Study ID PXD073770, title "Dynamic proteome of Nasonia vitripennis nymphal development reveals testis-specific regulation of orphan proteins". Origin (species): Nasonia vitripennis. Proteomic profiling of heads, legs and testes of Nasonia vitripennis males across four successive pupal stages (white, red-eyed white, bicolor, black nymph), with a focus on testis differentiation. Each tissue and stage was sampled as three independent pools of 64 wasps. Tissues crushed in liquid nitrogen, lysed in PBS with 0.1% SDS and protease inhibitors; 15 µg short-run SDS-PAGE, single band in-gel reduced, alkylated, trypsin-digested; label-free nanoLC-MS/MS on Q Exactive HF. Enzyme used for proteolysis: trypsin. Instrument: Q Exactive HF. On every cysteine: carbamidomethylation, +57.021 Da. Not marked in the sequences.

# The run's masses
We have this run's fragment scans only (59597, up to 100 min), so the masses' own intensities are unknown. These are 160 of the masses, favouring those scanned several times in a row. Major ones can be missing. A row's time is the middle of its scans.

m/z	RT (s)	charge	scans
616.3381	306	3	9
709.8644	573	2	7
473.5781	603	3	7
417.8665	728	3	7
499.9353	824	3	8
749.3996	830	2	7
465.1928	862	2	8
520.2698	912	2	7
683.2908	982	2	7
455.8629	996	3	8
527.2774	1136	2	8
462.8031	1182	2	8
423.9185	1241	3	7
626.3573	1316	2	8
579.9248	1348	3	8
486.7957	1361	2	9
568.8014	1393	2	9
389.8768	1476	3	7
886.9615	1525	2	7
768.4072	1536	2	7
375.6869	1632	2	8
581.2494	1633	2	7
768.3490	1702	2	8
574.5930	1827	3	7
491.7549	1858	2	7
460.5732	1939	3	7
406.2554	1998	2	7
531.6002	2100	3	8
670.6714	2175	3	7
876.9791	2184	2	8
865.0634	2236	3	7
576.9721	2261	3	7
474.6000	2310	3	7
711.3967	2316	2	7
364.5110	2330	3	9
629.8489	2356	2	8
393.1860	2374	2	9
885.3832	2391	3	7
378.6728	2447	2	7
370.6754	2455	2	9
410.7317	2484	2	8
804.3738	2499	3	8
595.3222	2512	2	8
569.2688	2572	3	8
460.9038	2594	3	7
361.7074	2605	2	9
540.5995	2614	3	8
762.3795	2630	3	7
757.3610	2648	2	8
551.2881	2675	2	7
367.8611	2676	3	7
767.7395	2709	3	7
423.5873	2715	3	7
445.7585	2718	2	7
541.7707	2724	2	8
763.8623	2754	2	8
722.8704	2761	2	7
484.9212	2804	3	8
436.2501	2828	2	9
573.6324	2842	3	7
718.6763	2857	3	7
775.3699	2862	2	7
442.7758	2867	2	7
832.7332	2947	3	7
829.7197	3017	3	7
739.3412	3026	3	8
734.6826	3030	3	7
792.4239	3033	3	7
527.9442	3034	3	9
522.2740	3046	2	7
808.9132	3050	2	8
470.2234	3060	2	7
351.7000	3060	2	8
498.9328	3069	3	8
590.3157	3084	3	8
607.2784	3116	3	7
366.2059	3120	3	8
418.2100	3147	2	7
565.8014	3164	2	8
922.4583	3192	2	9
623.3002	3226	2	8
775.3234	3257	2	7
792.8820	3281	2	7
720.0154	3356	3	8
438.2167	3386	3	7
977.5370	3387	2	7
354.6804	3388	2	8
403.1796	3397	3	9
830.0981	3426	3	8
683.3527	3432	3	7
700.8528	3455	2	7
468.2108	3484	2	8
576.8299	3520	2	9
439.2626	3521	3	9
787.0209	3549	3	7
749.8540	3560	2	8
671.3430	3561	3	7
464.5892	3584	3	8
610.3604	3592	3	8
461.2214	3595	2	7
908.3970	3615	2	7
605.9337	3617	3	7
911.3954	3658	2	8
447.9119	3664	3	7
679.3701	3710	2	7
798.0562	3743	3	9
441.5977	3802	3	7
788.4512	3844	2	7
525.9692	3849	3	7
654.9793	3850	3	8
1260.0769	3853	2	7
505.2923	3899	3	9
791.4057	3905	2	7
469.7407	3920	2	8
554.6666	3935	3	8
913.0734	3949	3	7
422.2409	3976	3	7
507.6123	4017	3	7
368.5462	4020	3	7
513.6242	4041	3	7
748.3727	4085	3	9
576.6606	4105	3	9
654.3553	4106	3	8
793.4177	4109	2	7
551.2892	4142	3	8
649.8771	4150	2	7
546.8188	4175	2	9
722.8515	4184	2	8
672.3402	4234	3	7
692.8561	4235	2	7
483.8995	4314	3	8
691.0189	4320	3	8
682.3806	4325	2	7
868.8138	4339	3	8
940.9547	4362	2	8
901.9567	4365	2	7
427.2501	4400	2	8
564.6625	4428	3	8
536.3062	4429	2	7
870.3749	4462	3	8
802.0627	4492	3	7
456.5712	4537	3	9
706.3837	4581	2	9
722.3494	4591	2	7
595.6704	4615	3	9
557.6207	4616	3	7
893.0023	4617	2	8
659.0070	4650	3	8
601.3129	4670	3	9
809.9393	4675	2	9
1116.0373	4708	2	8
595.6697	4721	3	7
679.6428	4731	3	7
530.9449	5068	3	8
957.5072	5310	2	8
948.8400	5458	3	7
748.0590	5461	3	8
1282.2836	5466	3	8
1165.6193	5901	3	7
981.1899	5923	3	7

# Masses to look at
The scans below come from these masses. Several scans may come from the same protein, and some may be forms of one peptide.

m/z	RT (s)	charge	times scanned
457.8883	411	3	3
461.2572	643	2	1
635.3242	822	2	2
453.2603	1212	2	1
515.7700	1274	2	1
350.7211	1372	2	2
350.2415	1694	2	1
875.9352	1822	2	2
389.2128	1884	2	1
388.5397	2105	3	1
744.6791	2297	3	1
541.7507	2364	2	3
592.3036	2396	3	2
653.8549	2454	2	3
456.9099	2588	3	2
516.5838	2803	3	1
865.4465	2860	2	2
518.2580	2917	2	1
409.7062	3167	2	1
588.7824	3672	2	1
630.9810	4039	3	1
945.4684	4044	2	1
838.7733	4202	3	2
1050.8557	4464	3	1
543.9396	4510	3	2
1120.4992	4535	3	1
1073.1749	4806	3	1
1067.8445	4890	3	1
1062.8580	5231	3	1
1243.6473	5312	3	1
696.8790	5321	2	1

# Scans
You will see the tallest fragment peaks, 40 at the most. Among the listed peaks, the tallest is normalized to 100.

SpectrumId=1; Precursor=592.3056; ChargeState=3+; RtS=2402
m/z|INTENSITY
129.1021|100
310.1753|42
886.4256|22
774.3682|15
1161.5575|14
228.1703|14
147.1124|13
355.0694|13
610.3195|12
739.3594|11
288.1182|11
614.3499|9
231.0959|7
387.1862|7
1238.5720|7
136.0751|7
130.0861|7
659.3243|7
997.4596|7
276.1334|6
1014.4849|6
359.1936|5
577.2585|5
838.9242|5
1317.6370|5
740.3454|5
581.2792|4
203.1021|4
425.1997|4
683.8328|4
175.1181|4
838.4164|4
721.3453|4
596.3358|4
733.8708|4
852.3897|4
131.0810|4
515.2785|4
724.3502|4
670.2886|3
Peaks accounted for:
129.1021,y1-18
130.0861,y1-17
136.0751,imm Y
147.1124,y1
203.1021,int(TE-28)
228.1703,b2
231.0959,int(TE)
276.1334,int(FQ)
288.1182,int(TEG)
310.1753,y2
359.1936,int(KTE)
387.1862,int(TEGV)
425.1997,y3
515.2785,b5
581.2792,y9^2+
596.3358,b6-18
610.3195,y5
614.3499,b6
659.3243,y11^2+
721.3453,y6-18
739.3594,y6
774.3682,y13^2+
838.4164,y14^2+
838.9242,y14^2+ 13C
886.4256,y7
997.4596,y8-17
1014.4849,y8
1161.5575,y9
1317.6370,y11
Candidates, best first:
- VKTEGVFQFEGKDYK | firm

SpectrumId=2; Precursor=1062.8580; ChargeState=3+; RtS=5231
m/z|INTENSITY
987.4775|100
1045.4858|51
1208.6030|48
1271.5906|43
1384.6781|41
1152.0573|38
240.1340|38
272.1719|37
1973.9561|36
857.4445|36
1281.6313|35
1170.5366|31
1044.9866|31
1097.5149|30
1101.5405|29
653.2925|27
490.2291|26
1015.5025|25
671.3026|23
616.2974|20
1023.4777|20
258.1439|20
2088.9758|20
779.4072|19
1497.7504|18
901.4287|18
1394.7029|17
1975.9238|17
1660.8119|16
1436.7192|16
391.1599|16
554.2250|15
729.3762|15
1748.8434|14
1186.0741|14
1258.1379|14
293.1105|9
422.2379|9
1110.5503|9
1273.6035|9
Peaks accounted for:
240.1340,b3-18
258.1439,b3
391.1599,int(DFQ)
422.2379,y3
490.2291,b5-18
653.2925,b6-18
671.3026,b6
779.4072,y6
987.4775,y16^2+
1023.4777,y8
1044.9866,y17^2+
1045.4858,y17^2+ 13C
1101.5405,y18^2+
1152.0573,y19^2+
1170.5366,y9
1208.6030,y20^2+
1258.1379,y21^2+
1271.5906,y10
1384.6781,y11
1497.7504,y12
1660.8119,y13
1973.9561,y16
2088.9758,y17
Candidates, best first:
- VSAYSYVLTIDPESYLLTFEDKNDFQK with an M+1 precursor | firm

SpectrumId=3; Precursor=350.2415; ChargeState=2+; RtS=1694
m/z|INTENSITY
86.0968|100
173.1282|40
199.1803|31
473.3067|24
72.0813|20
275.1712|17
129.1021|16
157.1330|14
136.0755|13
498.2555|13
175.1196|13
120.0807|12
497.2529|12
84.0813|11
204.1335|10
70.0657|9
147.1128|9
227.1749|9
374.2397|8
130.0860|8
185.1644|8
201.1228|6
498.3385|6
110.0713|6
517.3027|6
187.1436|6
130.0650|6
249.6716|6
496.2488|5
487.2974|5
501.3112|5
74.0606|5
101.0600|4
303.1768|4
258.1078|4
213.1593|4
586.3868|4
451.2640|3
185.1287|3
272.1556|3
Peaks accounted for:
72.0813,imm V
84.0813,imm K-17
86.0968,imm L/I
129.1021,y1-18
130.0860,y1-17
147.1128,y1
185.1644,int(IV-28)
199.1803,a2
204.1335,y2
213.1593,int(IV)
227.1749,b2
275.1712,y3
374.2397,y4
473.3067,y5
586.3868,y6
Candidates, best first:
- IIVVAGK | firm

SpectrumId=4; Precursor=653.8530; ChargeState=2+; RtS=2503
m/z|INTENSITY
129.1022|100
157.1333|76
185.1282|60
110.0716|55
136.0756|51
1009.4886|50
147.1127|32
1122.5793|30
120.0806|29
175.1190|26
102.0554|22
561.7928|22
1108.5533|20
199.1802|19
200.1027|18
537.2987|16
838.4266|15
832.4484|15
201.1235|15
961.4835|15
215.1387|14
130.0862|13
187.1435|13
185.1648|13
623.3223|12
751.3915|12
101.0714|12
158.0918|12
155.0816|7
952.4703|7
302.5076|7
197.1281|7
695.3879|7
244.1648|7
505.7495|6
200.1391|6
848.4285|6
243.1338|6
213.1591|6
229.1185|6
Peaks accounted for:
120.0806,imm F
129.1022,y1-18
130.0862,y1-17
147.1127,y1
157.1333,a2
185.1282,b2
537.2987,y4
561.7928,y10^2+
751.3915,y6
838.4266,y7
952.4703,y8
1009.4886,y9
1122.5793,y10
Candidates, best first:
- AILGNSVDFKDK | firm

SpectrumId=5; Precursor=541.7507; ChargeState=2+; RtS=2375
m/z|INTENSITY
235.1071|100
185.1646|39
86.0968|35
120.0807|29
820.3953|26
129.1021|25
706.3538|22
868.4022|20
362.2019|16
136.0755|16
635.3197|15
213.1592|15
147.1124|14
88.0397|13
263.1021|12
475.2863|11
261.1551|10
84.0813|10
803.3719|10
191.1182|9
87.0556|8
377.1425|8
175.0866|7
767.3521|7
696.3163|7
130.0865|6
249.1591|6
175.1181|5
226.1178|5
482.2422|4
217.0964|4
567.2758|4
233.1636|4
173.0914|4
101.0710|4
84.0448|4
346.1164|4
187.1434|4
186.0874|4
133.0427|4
Peaks accounted for:
84.0813,imm K-17
86.0968,imm L/I
87.0556,imm N
88.0397,a1
120.0807,imm F
129.1021,y1-18
130.0865,y1-17
133.0427,imm C(cam)
147.1124,y1
186.0874,int(NA)
235.1071,a2
261.1551,y2
263.1021,b2
346.1164,int(NAC)
362.2019,y3
377.1425,b3
475.2863,y4
635.3197,y5
706.3538,y6
803.3719,y7-17
820.3953,y7
Candidates, best first:
- DFNACLTNK | firm

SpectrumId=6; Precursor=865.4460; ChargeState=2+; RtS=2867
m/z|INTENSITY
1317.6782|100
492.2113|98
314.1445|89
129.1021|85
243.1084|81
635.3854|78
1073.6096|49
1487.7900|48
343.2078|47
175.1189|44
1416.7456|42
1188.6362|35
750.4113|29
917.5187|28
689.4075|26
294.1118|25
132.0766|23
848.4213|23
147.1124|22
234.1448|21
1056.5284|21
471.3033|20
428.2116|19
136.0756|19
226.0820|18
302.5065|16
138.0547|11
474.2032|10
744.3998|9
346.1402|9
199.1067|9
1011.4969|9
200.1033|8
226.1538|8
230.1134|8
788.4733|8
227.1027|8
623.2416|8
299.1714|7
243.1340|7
Peaks accounted for:
175.1189,y1
200.1033,int(QA)
226.0820,b2-17
226.1538,int(KP)
243.1084,b2
299.1714,int(QAV)
314.1445,b3
343.2078,y3
428.2116,int(QAVE)
471.3033,y4
689.4075,y6
744.3998,y14^2+
788.4733,y7
917.5187,y8
1073.6096,y10
1188.6362,y11
1317.6782,y12
1416.7456,y13
1487.7900,y14
Candidates, best first:
- NQAVEDGVEVAFKPAR | firm

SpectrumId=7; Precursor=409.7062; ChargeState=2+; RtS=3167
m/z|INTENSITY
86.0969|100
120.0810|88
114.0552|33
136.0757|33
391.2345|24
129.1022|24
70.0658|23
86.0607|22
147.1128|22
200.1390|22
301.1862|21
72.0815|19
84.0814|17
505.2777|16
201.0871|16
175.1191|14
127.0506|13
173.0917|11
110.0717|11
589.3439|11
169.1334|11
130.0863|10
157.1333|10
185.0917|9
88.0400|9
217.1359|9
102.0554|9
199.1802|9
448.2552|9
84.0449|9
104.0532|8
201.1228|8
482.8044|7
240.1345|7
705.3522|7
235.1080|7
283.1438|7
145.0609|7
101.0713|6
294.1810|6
Peaks accounted for:
70.0658,imm P
84.0449,imm E-18
84.0814,imm K-17
86.0607,a1
102.0554,imm E
114.0552,b1
120.0810,imm F
129.1022,y1-18
130.0863,y1-17
147.1128,y1
185.0917,b2
294.1810,y2
391.2345,y3
505.2777,y4
705.3522,y6
Candidates, best first:
- [Acetyl]-AAENPFK | firm

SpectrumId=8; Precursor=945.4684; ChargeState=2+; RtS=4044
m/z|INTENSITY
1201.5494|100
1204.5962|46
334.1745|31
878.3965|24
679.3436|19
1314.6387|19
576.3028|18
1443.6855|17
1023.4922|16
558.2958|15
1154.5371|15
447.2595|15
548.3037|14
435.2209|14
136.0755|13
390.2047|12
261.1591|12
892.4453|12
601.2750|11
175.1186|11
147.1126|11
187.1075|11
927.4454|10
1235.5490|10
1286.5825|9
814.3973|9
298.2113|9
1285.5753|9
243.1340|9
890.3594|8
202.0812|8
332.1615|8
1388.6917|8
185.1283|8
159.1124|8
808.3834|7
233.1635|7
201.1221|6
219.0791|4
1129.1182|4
Peaks accounted for:
147.1126,y1
159.1124,a2
187.1075,b2
233.1635,int(FL-28)
243.1340,int(LE)
261.1591,int(FL)
334.1745,b3
390.2047,int(FLE)
447.2595,b4
548.3037,a5
558.2958,b5-18
576.3028,b5
601.2750,y10^2+
679.3436,int(PLTHET)
890.3594,y7
1201.5494,y10
1314.6387,y11
1443.6855,y12
Candidates, best first:
- SVFLEIPLTHETECSK | good

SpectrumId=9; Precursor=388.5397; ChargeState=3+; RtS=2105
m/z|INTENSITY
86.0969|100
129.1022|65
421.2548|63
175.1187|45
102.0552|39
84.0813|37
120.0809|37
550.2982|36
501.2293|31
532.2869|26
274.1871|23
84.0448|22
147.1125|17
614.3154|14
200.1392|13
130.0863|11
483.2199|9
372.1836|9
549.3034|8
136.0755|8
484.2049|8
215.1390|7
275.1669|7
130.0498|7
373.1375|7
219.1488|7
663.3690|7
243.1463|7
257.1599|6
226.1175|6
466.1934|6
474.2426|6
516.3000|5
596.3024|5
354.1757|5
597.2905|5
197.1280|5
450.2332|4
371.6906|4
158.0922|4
Peaks accounted for:
84.0448,imm E-18
84.0813,imm K-17
86.0969,imm L/I
102.0552,imm E
120.0809,imm F
158.0922,y1-17
175.1187,y1
226.1175,b2-17
243.1463,b2
257.1599,y2-17
274.1871,y2
354.1757,b3-18
372.1836,b3
373.1375,int(NEE)
421.2548,y3
483.2199,b4-18
484.2049,b4-17
501.2293,b4
532.2869,y4-18
550.2982,y4
596.3024,b5-18
597.2905,b5-17
614.3154,b5
Candidates, best first:
- KNEELEFVR | firm

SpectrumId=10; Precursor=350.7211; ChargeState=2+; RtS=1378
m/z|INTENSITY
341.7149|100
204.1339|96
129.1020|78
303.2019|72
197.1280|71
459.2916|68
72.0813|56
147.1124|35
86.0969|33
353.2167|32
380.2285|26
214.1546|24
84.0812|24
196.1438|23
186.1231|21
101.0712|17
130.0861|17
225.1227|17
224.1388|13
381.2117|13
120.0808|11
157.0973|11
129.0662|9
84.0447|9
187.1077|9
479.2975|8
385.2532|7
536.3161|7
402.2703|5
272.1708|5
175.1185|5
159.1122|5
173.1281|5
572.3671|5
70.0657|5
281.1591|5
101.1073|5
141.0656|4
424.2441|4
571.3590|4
Peaks accounted for:
72.0813,imm V
84.0447,imm Q-17
84.0812,imm K-17
86.0969,imm L/I
101.0712,a1
101.1073,imm K
129.1020,y1-18
130.0861,y1-17
147.1124,y1
157.0973,int(GV)
186.1231,y2-18
187.1077,y2-17
204.1339,y2
214.1546,a2
224.1388,b2-18
225.1227,b2-17
281.1591,b3-18
303.2019,y3
341.7149,p-18^2+
380.2285,b4-18
381.2117,b4-17
402.2703,y4
459.2916,y5
479.2975,b5-18
536.3161,b6-18
Candidates, best first:
- QLGVVGK | firm

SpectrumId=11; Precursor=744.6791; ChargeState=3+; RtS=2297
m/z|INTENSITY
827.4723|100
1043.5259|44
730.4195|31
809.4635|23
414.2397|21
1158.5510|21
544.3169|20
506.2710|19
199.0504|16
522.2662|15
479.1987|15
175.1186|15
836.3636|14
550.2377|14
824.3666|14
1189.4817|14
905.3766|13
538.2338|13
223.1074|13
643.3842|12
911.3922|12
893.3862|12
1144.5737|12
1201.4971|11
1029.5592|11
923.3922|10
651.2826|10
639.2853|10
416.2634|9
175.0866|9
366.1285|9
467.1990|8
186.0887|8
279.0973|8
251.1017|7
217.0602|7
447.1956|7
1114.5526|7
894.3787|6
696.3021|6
Peaks accounted for:
175.1186,y1
186.0887,b2
893.3862,b7-18
894.3787,b7-17
905.3766,b15-17^2+
911.3922,b7
1201.4971,b9-17
Candidates, best first:
- ANFWYQTCFHGVDLSVMR with an M+1 precursor | speculative
- CLKRFSHSGSYSQHMNHR | speculative
Another sequence also explains some of the peaks.

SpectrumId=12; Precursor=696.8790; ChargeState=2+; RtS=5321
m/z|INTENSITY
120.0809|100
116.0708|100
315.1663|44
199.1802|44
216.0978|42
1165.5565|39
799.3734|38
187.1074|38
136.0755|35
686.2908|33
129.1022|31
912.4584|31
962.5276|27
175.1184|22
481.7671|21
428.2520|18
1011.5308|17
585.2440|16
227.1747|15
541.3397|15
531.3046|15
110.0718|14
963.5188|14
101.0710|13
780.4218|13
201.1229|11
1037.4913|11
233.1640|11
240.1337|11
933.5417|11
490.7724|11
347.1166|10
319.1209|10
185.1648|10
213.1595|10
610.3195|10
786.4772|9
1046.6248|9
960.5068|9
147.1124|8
Peaks accounted for:
101.0710,imm Q
116.0708,y1
120.0809,imm F
187.1074,y2
216.0978,b2
315.1663,b3
428.2520,b4
541.3397,b5
960.5068,b9
Candidates, best first:
- TNVLLFSGQVFAP | firm

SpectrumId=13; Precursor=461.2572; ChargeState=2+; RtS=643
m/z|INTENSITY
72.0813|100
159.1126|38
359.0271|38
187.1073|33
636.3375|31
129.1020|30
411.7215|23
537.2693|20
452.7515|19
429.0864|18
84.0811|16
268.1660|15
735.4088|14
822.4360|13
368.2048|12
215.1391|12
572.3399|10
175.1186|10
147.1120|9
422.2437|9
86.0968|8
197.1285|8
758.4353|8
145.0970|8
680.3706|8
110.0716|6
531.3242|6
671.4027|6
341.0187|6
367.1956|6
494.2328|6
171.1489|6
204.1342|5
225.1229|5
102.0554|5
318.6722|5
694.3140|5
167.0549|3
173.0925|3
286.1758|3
Peaks accounted for:
72.0813,imm V
84.0811,imm K-17
129.1020,y1-18
147.1120,y1
159.1126,a2
187.1073,b2
268.1660,b3-18
286.1758,b3
318.6722,y5^2+
368.2048,y6^2+
411.7215,y7^2+
422.2437,y3
537.2693,y4
572.3399,y5-64
636.3375,y5
671.4027,y6-64
735.4088,y6
758.4353,y7-64
822.4360,y7
Candidates, best first:
- VSVVDM[Oxidation]KK | firm

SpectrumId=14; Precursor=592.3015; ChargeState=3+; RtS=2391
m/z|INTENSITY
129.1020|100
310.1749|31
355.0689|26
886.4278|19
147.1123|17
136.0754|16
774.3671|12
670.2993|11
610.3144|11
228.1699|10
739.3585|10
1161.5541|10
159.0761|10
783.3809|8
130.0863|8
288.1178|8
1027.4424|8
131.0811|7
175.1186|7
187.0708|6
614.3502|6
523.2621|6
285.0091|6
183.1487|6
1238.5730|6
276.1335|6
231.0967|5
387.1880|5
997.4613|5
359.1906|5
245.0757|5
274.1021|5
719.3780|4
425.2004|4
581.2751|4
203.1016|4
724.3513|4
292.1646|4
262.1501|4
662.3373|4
The same precursor as scan 1 and at about the same time. Shared peaks include scan 1's y2, y3, y5, y6, y7, y9, y9^2+ and y13^2+.
Peaks accounted for:
129.1020,y1-18
130.0863,y1-17
136.0754,imm Y
147.1123,y1
228.1699,b2
288.1178,int(TEG)
292.1646,y2-18
310.1749,y2
359.1906,int(KTE)
387.1880,int(TEGV)
425.2004,y3
581.2751,y9^2+
610.3144,y5
614.3502,b6
739.3585,y6
774.3671,y13^2+
886.4278,y7
997.4613,y8-17
1161.5541,y9
Candidates, best first:
- VKTEGVFQFEGKDYK | good
Likely co-fragmented peptide: SADELM[Oxidation]NFSR (2+, m/z 593.26): b2 159.0761, y1 175.1186, y2 262.1501, b3 274.1021, y4 523.2621, y5 670.2993, y6 783.3809, y8 1027.4424

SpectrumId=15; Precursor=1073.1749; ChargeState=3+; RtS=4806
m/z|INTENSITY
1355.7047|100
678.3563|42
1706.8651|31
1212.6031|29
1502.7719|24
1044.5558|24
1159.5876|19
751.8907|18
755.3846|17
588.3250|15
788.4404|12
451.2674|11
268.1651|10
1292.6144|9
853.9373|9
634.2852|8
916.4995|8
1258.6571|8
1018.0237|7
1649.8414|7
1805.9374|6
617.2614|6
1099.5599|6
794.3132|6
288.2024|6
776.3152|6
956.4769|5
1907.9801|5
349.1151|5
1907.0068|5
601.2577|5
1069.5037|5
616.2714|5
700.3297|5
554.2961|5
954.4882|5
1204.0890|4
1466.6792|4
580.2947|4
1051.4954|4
Peaks accounted for:
268.1651,b3-18
288.2024,y2
349.1151,int(SNM[Oxidation])
451.2674,y3
580.2947,y9^2+
588.3250,y4
616.2714,b6-18
617.2614,b6-17
634.2852,b6
678.3563,y11^2+
751.8907,y12^2+
776.3152,b7-18
788.4404,y6
794.3132,b7
853.9373,y14^2+
916.4995,y7
1018.0237,y18^2+
1044.5558,y8
1099.5599,y19^2+
1159.5876,y9
1204.0890,y21-17^2+
1212.6031,y21^2+
1258.6571,y10
1292.6144,y22^2+
1355.7047,y11
1466.6792,y25^2+
1502.7719,y12
1649.8414,y13
1706.8651,y14
1805.9374,y15
Candidates, best first:
- ATISNM[Oxidation]CPEYGATVGFFPVDQQSLHYLR | firm

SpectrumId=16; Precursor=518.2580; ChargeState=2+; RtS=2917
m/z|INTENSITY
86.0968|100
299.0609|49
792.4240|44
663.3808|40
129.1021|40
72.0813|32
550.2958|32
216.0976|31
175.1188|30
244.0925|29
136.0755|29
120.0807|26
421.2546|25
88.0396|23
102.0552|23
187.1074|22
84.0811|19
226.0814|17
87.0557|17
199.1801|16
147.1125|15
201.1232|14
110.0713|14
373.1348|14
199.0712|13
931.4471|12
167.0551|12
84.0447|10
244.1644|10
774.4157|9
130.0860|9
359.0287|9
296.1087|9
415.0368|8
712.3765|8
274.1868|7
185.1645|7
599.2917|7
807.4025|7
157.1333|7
Compared with scan 9, this peptide measures about 128.10 Da lighter. Shared peaks include scan 9's y1, y2, y3 and y4. Moved by the same mass: scan 9's b3 to 244.0925 (b2 here), b4 to 373.1348 (b3 here).
Peaks accounted for:
72.0813,imm V
84.0447,imm E-18
86.0968,imm L/I
87.0557,a1
102.0552,imm E
120.0807,imm F
175.1188,y1
216.0976,a2
226.0814,b2-18
244.0925,b2
274.1868,y2
373.1348,b3
421.2546,y3
550.2958,y4
663.3808,y5
774.4157,y6-18
792.4240,y6
Candidates, best first:
- NEELEFVR | firm

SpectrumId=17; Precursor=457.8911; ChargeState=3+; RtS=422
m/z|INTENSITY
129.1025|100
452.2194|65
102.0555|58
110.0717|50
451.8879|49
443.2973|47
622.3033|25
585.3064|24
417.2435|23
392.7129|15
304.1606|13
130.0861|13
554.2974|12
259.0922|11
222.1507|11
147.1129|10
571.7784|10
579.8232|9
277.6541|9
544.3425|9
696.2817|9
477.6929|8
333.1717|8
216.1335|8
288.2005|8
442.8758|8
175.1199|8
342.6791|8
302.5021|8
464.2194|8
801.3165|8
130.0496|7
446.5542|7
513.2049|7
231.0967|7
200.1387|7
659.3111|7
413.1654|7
Peaks accounted for:
102.0555,imm E
110.0717,imm H
175.1199,y1
277.6541,y4^2+
304.1606,y2
333.1717,y5-18^2+
417.2435,y3
451.8879,p-18^3+
452.2194,p-17^3+
554.2974,y4
571.7784,y9^2+
622.3033,y10^2+
Candidates, best first:
- QTSRSEEHIER | firm

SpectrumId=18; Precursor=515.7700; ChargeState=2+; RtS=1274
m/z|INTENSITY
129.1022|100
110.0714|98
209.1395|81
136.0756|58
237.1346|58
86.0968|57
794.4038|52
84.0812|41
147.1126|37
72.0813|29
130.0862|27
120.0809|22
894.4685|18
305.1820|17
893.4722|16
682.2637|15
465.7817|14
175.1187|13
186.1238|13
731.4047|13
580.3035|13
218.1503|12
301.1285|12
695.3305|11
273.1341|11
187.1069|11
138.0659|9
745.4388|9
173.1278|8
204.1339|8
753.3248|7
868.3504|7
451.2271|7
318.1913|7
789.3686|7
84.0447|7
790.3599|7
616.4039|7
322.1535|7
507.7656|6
Peaks accounted for:
72.0813,imm V
84.0447,imm Q-17
84.0812,imm K-17
110.0714,imm H
120.0809,imm F
129.1022,y1-18
130.0862,y1-17
147.1126,y1
209.1395,a2
218.1503,y2
237.1346,b2
305.1820,y3
318.1913,b3-18
451.2271,b4
580.3035,y5
695.3305,y6
794.4038,y7
893.4722,y8
894.4685,y8 13C
Candidates, best first:
- HVVDFQSAK | firm

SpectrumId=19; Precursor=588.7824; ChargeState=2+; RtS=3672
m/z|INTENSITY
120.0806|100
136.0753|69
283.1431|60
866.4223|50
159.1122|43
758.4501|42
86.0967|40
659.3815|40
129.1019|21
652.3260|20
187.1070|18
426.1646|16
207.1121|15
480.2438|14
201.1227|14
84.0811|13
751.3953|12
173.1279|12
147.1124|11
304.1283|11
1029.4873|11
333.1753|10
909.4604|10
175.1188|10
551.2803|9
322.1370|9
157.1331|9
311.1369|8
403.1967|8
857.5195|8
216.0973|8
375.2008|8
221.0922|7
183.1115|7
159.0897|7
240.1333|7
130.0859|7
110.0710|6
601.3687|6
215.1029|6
Peaks accounted for:
84.0811,imm K-17
120.0806,imm F
129.1019,y1-18
130.0859,y1-17
136.0753,imm Y
147.1124,y1
173.1279,int(VT-28)
183.1115,int(VT-18)
187.1070,int(DV-28)
201.1227,int(VT)
215.1029,int(DV)
283.1431,a2
311.1369,b2
333.1753,y3
426.1646,b3
480.2438,y4
551.2803,y5
652.3260,y6
751.3953,y7
866.4223,y8
1029.4873,y9
Candidates, best first:
- FYDVTAFGEK | firm

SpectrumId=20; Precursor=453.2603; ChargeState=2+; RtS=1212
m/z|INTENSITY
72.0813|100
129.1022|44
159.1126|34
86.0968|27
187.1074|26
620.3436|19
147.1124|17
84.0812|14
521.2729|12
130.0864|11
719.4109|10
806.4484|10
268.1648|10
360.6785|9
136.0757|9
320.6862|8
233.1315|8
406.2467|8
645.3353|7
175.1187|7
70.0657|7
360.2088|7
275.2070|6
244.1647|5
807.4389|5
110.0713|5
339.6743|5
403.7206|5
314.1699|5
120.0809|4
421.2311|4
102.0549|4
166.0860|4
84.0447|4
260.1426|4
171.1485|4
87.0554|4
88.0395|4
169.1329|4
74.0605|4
Relative to scan 13, this peptide measures about 15.99 Da lighter. Shared peaks include scan 13's b2 and y1. Shifted by that mass, divided by the ion's charge: that scan's y3 to 406.2467, y4 to 521.2729, y5 to 620.3436, y6 to 719.4109, y6^2+ to 360.2088.
Peaks accounted for:
72.0813,imm V
84.0812,imm K-17
88.0395,imm D
129.1022,y1-18
130.0864,y1-17
147.1124,y1
159.1126,a2
187.1074,b2
260.1426,int(MK)
268.1648,b3-18
275.2070,y2
314.1699,int(VVD)
360.2088,y6^2+
403.7206,y7^2+
406.2467,y3
521.2729,y4
620.3436,y5
719.4109,y6
806.4484,y7
Candidates, best first:
- VSVVDMKK | firm

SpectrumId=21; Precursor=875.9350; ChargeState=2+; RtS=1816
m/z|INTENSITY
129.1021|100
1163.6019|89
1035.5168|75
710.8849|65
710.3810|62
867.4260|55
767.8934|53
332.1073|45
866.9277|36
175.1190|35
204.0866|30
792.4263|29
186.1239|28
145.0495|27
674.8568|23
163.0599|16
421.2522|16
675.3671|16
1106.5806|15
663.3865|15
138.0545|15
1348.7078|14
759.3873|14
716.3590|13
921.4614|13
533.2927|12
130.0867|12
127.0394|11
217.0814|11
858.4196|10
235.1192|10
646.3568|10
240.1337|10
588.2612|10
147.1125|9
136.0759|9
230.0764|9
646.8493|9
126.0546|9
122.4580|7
Compared with scan 16, the neutral mass is about 715.35 Da heavier. Shared peaks include that scan's y1, y3, y5 and y6.
Peaks accounted for:
175.1190,y1
186.1239,int(GK)
217.0814,b2
332.1073,b3
421.2522,y3
588.2612,b6
646.3568,y10^2+
663.3865,y5
674.8568,y11^2+
710.3810,y12^2+
710.8849,y12^2+ 13C
716.3590,b7
759.3873,y13-17^2+
767.8934,y13^2+
792.4263,y6
866.9277,p-18^2+
867.4260,p-17^2+
921.4614,y7
1035.5168,y8
1163.6019,y9
1348.7078,y11
Candidates, best first:
- SEDAGKKNEELEFVR | firm

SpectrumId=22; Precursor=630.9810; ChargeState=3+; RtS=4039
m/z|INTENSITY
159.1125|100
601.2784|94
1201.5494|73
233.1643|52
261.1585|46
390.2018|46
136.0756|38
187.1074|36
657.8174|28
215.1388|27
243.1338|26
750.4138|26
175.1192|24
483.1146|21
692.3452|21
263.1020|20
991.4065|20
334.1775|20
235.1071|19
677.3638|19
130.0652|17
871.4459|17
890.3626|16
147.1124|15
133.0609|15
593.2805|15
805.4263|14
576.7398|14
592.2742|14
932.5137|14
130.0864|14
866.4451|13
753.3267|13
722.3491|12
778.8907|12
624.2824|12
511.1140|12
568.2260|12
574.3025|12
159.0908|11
Peaks accounted for:
130.0864,y1-17
147.1124,y1
159.1125,a2
187.1074,b2
215.1388,int(LT)
233.1643,int(FL-28)
243.1338,int(LE)
261.1585,int(FL)
334.1775,b3
390.2018,int(FLE)
592.2742,y10-18^2+
601.2784,y10^2+
657.8174,y11^2+
722.3491,y12^2+
778.8907,y13^2+
890.3626,y7
991.4065,y8
1201.5494,y10
Candidates, best first:
- SVFLEIPLTHETECSK with an M+1 precursor | firm

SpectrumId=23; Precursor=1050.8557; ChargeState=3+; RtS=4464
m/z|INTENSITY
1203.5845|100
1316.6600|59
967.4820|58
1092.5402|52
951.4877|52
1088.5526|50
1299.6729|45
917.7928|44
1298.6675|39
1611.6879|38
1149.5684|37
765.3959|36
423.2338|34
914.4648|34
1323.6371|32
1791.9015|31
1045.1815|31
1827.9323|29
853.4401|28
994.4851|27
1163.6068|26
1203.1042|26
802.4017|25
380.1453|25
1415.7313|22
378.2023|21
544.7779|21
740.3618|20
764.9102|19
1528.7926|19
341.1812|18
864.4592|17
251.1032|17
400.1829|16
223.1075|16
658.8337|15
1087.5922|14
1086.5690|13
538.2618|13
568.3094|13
Peaks accounted for:
341.1812,int(PDK)
400.1829,b4
423.2338,y3
538.2618,y4
544.7779,y9^2+
568.3094,int(PDKIN)
658.8337,y11^2+
740.3618,b7
764.9102,y13^2+
765.3959,y6
853.4401,b8
864.4592,y7
914.4648,y16^2+
951.4877,y8
967.4820,b9
994.4851,y17^2+
1045.1815,p-17^3+
1088.5526,y9
1092.5402,y19^2+
1149.5684,y20^2+
1163.6068,b11
1203.5845,y10
1316.6600,y11
1323.6371,b12
1415.7313,y12
1528.7926,y13
1827.9323,y16
Candidates, best first:
- LNGDPDKINPVCPSDLVIDHSVQVDFTR | firm

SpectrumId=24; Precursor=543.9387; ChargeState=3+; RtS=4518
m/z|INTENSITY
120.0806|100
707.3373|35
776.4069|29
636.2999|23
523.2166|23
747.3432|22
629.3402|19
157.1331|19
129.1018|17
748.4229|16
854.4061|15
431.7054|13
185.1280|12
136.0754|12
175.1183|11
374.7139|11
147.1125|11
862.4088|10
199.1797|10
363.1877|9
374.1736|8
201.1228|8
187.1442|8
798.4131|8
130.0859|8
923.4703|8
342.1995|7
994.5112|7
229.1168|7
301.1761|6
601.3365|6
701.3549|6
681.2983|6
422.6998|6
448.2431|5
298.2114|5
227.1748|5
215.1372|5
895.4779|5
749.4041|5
Peaks accounted for:
120.0806,imm F
129.1018,y1-18
130.0859,y1-17
147.1125,y1
157.1331,int(AL-28)
185.1280,int(AL)
201.1228,a2
229.1168,b2
363.1877,y3
523.2166,y4
629.3402,b5
636.2999,y5
701.3549,y11^2+
707.3373,y6
776.4069,b6
854.4061,y7
895.4779,a7
923.4703,b7
994.5112,b8
Candidates, best first:
- LDRPFFFALCSEK | good

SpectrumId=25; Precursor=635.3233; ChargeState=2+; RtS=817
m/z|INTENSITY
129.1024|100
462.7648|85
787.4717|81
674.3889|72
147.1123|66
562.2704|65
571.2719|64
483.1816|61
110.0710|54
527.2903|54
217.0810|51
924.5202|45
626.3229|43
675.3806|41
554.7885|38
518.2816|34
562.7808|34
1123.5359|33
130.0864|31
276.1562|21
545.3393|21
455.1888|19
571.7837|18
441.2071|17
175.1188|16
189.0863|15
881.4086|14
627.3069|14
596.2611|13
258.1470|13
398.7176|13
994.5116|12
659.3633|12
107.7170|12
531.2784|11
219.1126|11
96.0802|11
Peaks accounted for:
110.0710,imm H
129.1024,y1-18
130.0864,y1-17
147.1123,y1
189.0863,a2
217.0810,b2
258.1470,y2-18
276.1562,y2
441.2071,b7^2+
455.1888,a4
462.7648,y7^2+
483.1816,b4
518.2816,y8-18^2+
527.2903,y8^2+
545.3393,y4
562.2704,b9^2+
596.2611,b5
626.3229,p-18^2+
674.3889,y5
787.4717,y6
881.4086,b7
924.5202,y7
1123.5359,b9
Candidates, best first:
- SEEHIERIEK | firm

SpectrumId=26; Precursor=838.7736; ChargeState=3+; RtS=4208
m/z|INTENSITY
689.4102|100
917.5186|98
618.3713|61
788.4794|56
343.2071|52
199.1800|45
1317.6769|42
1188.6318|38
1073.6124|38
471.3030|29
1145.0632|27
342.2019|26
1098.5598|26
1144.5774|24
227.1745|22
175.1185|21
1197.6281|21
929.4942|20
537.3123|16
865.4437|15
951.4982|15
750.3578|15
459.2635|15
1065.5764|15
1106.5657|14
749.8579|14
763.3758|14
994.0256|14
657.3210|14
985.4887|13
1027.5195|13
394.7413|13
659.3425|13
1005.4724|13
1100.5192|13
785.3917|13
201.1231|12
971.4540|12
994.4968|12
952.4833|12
Against scan 6, this peptide measures about 784.42 Da heavier. Shared peaks include scan 6's y3, y4, y6, y7, y8, y10, y11 and y12. Shifted by that mass: that scan's b2 to 1027.5195 (b8 here), b3 to 1098.5598 (b9 here).
Peaks accounted for:
175.1185,y1
199.1800,a2
227.1745,b2
342.2019,b3
343.2071,y3
394.7413,y7^2+
459.2635,y8^2+
471.3030,y4
537.3123,y10^2+
618.3713,y5
657.3210,b5
659.3425,y12^2+
689.4102,y6
749.8579,b13^2+
750.3578,b13^2+ 13C
763.3758,y20^3+
788.4794,y7
865.4437,y16^2+
917.5186,y8
929.4942,y17^2+
985.4887,y18-17^2+
994.0256,y18^2+
1027.5195,b8
1073.6124,y10
1098.5598,b9
1144.5774,y20^2+
1188.6318,y11
1197.6281,b10
1317.6769,y12
Candidates, best first:
- ILDWEKNQAVEDGVEVAFKPAR | firm

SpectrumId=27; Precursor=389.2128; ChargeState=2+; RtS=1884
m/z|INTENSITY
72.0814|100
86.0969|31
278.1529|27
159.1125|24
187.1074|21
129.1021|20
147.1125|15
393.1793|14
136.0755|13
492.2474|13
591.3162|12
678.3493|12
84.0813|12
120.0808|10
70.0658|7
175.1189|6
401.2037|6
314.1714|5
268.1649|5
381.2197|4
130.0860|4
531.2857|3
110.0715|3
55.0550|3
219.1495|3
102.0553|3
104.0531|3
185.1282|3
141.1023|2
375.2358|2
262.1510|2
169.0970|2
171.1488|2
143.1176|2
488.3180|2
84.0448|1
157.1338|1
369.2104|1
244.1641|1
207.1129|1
Relative to scan 20, the neutral mass is about 128.09 Da lighter. The peaks in common include that scan's b2 and y1. Shifted by that mass: that scan's y3 to 278.1529 (y2 here), y4 to 393.1793 (y3 here), y5 to 492.2474 (y4 here), y6 to 591.3162 (y5 here), y7 to 678.3493 (y6 here).
Peaks accounted for:
72.0814,imm V
84.0813,imm K-17
104.0531,imm M
129.1021,y1-18
130.0860,y1-17
147.1125,y1
159.1125,a2
169.0970,b2-18
187.1074,b2
268.1649,b3-18
278.1529,y2
314.1714,int(VVD)
393.1793,y3
401.2037,int(SVVD)
492.2474,y4
591.3162,y5
678.3493,y6
Candidates, best first:
- VSVVDMK | firm

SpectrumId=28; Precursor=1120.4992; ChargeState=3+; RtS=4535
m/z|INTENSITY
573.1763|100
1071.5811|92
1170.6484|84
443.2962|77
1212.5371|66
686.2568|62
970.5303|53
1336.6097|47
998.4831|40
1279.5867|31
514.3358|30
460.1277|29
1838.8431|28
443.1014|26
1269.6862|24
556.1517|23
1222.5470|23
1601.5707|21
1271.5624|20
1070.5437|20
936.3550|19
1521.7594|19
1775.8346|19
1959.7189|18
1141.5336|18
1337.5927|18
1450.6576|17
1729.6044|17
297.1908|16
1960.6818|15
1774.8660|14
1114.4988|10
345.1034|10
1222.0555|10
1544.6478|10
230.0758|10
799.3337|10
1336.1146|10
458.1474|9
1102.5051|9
Peaks accounted for: none
Candidates, best first: no confident match

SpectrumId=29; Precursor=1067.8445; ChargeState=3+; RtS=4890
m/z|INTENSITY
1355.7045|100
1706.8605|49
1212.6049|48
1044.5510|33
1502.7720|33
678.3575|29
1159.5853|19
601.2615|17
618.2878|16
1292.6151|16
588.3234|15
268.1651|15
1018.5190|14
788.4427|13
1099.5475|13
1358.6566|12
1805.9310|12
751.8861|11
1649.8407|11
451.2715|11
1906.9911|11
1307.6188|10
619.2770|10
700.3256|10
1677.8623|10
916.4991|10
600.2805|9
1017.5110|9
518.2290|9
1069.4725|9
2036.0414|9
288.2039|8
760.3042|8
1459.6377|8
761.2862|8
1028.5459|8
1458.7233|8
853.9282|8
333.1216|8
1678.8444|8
Compared with scan 15, this peptide measures about 15.99 Da lighter. Recurring here: scan 15's y12^2+, y13, y14, y14^2+, y15, y19^2+, y21^2+ and y22^2+. Moved by the same mass: that scan's b6 to 618.2878.
Peaks accounted for:
268.1651,b3-18
288.2039,y2
333.1216,int(SNM)
451.2715,y3
588.3234,y4
600.2805,b6-18
601.2615,b6-17
618.2878,b6
678.3575,y11^2+
751.8861,y12^2+
760.3042,b7-18
761.2862,b7-17
788.4427,y6
853.9282,y14^2+
916.4991,y7
1044.5510,y8
1099.5475,y19^2+
1159.5853,y9
1212.6049,y21^2+
1292.6151,y22^2+
1355.7045,y11
1502.7720,y12
1649.8407,y13
1706.8605,y14
1805.9310,y15
1906.9911,y16
Candidates, best first:
- ATISNMCPEYGATVGFFPVDQQSLHYLR | firm

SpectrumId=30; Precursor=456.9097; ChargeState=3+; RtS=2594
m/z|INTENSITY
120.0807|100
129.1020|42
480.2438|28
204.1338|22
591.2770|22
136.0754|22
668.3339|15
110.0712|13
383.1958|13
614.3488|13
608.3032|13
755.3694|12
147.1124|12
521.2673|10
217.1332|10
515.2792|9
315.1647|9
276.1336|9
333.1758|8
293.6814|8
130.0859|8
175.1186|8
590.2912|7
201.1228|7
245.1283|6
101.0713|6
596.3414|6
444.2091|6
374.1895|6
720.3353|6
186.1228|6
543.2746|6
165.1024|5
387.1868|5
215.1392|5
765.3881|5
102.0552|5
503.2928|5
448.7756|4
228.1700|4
Against scan 14, the neutral mass is about 406.18 Da lighter. Shared peaks include that scan's b2, b6 and y1. Shifted by that mass: scan 14's y5 to 204.1338 (y2 here), y6 to 333.1758 (y3 here), y7 to 480.2438 (y4 here), y9 to 755.3694 (y6 here).
Peaks accounted for:
101.0713,imm Q
102.0552,imm E
120.0807,imm F
129.1020,y1-18
130.0859,y1-17
147.1124,y1
186.1228,y2-18
204.1338,y2
228.1700,b2
276.1336,int(FQ)
315.1647,y3-18
333.1758,y3
387.1868,int(TEGV)
480.2438,y4
515.2792,b5
590.2912,y5-18
591.2770,y5-17
596.3414,b6-18
608.3032,y5
614.3488,b6
755.3694,y6
Candidates, best first:
- VKTEGVFQFEGK | firm

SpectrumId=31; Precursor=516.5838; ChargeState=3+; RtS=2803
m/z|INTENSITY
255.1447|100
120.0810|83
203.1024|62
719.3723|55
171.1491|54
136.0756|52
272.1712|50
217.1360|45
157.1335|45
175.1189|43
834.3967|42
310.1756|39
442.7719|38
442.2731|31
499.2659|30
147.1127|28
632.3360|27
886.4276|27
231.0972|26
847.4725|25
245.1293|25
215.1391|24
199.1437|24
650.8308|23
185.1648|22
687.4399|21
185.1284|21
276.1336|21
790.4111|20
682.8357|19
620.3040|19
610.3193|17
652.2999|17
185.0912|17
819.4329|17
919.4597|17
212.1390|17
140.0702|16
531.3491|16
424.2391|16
Against scan 14, the neutral mass is about 227.15 Da lighter. Recurring here: that scan's y1, y2, y5 and y7.
Peaks accounted for:
120.0810,imm F
136.0756,imm Y
147.1127,y1
203.1024,a2
231.0972,b2
310.1756,y2
610.3193,y5
886.4276,y7
Candidates, best first:
- TEGVFQFEGKDYK | good

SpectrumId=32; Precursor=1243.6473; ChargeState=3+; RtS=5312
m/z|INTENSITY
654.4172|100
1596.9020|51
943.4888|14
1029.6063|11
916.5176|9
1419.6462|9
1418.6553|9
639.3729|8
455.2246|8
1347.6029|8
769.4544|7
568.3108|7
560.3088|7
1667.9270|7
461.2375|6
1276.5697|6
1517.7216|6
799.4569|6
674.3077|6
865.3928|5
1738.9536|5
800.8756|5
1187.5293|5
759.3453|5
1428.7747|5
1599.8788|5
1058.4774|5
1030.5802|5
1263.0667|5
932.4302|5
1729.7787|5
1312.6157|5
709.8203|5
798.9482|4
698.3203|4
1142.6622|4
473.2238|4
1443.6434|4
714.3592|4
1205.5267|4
Peaks accounted for:
455.2246,int(PASAQ)
461.2375,b4
473.2238,int(TELE)
560.3088,b5
568.3108,int(PASAQI)
654.4172,y6
769.4544,y7
798.9482,y15^2+
799.4569,y15^2+ 13C
916.5176,y8
932.4302,b8
1029.6063,y9
1058.4774,b10-18
1142.6622,y10
1187.5293,b11-18
1205.5267,b11
1276.5697,b12
1347.6029,b13
1418.6553,b14
1517.7216,b15
1596.9020,y15
1667.9270,y16
1729.7787,b17-18
1738.9536,y17
Candidates, best first:
- AFIEVNEEGSEAAAVTELEAAPASAQIIFDPPTLVK with an M+1 precursor | good

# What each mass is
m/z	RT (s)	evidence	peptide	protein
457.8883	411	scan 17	QTSRSEEHIER	Cytoplasmic aconitate hydratase (A0A7M7TAC9)
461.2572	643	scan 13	VSVVDM[Oxidation]KK	Cytoplasmic aconitate hydratase (A0A7M7TAC9)
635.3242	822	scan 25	SEEHIERIEK	Cytoplasmic aconitate hydratase (A0A7M7TAC9)
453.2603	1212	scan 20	VSVVDMKK	Cytoplasmic aconitate hydratase (A0A7M7TAC9)
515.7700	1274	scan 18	HVVDFQSAK	type I protein arginine methyltransferase (A0A7M7Q787)
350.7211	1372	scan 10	QLGVVGK	Cytoplasmic aconitate hydratase (A0A7M7TAC9)
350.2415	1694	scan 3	IIVVAGK	type I protein arginine methyltransferase (A0A7M7Q787)
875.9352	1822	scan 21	SEDAGKKNEELEFVR	Cytoplasmic aconitate hydratase (A0A7M7TAC9)
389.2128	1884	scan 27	VSVVDMK	Cytoplasmic aconitate hydratase (A0A7M7TAC9)
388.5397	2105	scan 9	KNEELEFVR	Cytoplasmic aconitate hydratase (A0A7M7TAC9)
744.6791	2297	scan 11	ANFWYQTCFHGVDLSVMR with an M+1 precursor (only a guess)	type I protein arginine methyltransferase (A0A7M7Q787), if the peptide is right
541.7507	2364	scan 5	DFNACLTNK	Cytoplasmic aconitate hydratase (A0A7M7TAC9)
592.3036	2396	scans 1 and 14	VKTEGVFQFEGKDYK	Cytoplasmic aconitate hydratase (A0A7M7TAC9)
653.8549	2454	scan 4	AILGNSVDFKDK	type I protein arginine methyltransferase (A0A7M7Q787)
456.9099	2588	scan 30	VKTEGVFQFEGK	Cytoplasmic aconitate hydratase (A0A7M7TAC9)
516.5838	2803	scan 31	TEGVFQFEGKDYK	Cytoplasmic aconitate hydratase (A0A7M7TAC9)
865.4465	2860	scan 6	NQAVEDGVEVAFKPAR	Cytoplasmic aconitate hydratase (A0A7M7TAC9)
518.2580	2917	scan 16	NEELEFVR	Cytoplasmic aconitate hydratase (A0A7M7TAC9)
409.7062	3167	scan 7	[Acetyl]-AAENPFK	Cytoplasmic aconitate hydratase (A0A7M7TAC9)
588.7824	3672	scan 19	FYDVTAFGEK	Cytoplasmic aconitate hydratase (A0A7M7TAC9)
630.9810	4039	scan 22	SVFLEIPLTHETECSK with an M+1 precursor	type I protein arginine methyltransferase (A0A7M7Q787)
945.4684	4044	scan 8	SVFLEIPLTHETECSK	type I protein arginine methyltransferase (A0A7M7Q787)
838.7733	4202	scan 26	ILDWEKNQAVEDGVEVAFKPAR	Cytoplasmic aconitate hydratase (A0A7M7TAC9)
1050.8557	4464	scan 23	LNGDPDKINPVCPSDLVIDHSVQVDFTR	Cytoplasmic aconitate hydratase (A0A7M7TAC9)
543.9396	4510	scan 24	LDRPFFFALCSEK	Serpin domain-containing protein (A0A7M7LTN3)
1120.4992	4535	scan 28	unlabelled	-
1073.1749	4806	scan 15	ATISNM[Oxidation]CPEYGATVGFFPVDQQSLHYLR	Cytoplasmic aconitate hydratase (A0A7M7TAC9)
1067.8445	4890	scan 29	ATISNMCPEYGATVGFFPVDQQSLHYLR	Cytoplasmic aconitate hydratase (A0A7M7TAC9)
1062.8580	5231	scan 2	VSAYSYVLTIDPESYLLTFEDKNDFQK with an M+1 precursor	type I protein arginine methyltransferase (A0A7M7Q787)
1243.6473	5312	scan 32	AFIEVNEEGSEAAAVTELEAAPASAQIIFDPPTLVK with an M+1 precursor	Serpin domain-containing protein (A0A7M7LTN3)
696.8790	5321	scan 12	TNVLLFSGQVFAP	Serpin domain-containing protein (A0A7M7LTN3)

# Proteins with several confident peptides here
- Scans 1, 5, 6, 7, 9, 10, 13, 14, 15, 16, 17, 19, 20, 21, 23, 25, 26, 27, 29, 30 and 31: 18 peptides of Cytoplasmic aconitate hydratase (A0A7M7TAC9). These scans cover residues 2-8, 23-32, 64-85, 110-152, 273-279, 297-338, 383-399 and 412-426 of its 891 residues.
- Scans 2, 3, 4, 8, 18 and 22: 5 peptides of type I protein arginine methyltransferase (A0A7M7Q787). These scans cover residues 53-95, 150-161, 210-216 and 330-338 of its 566 residues. Scan 11 may belong here too.
- Scans 12, 24 and 32: 3 peptides of Serpin domain-containing protein (A0A7M7LTN3). These scans cover residues 339-400 of its 400 residues.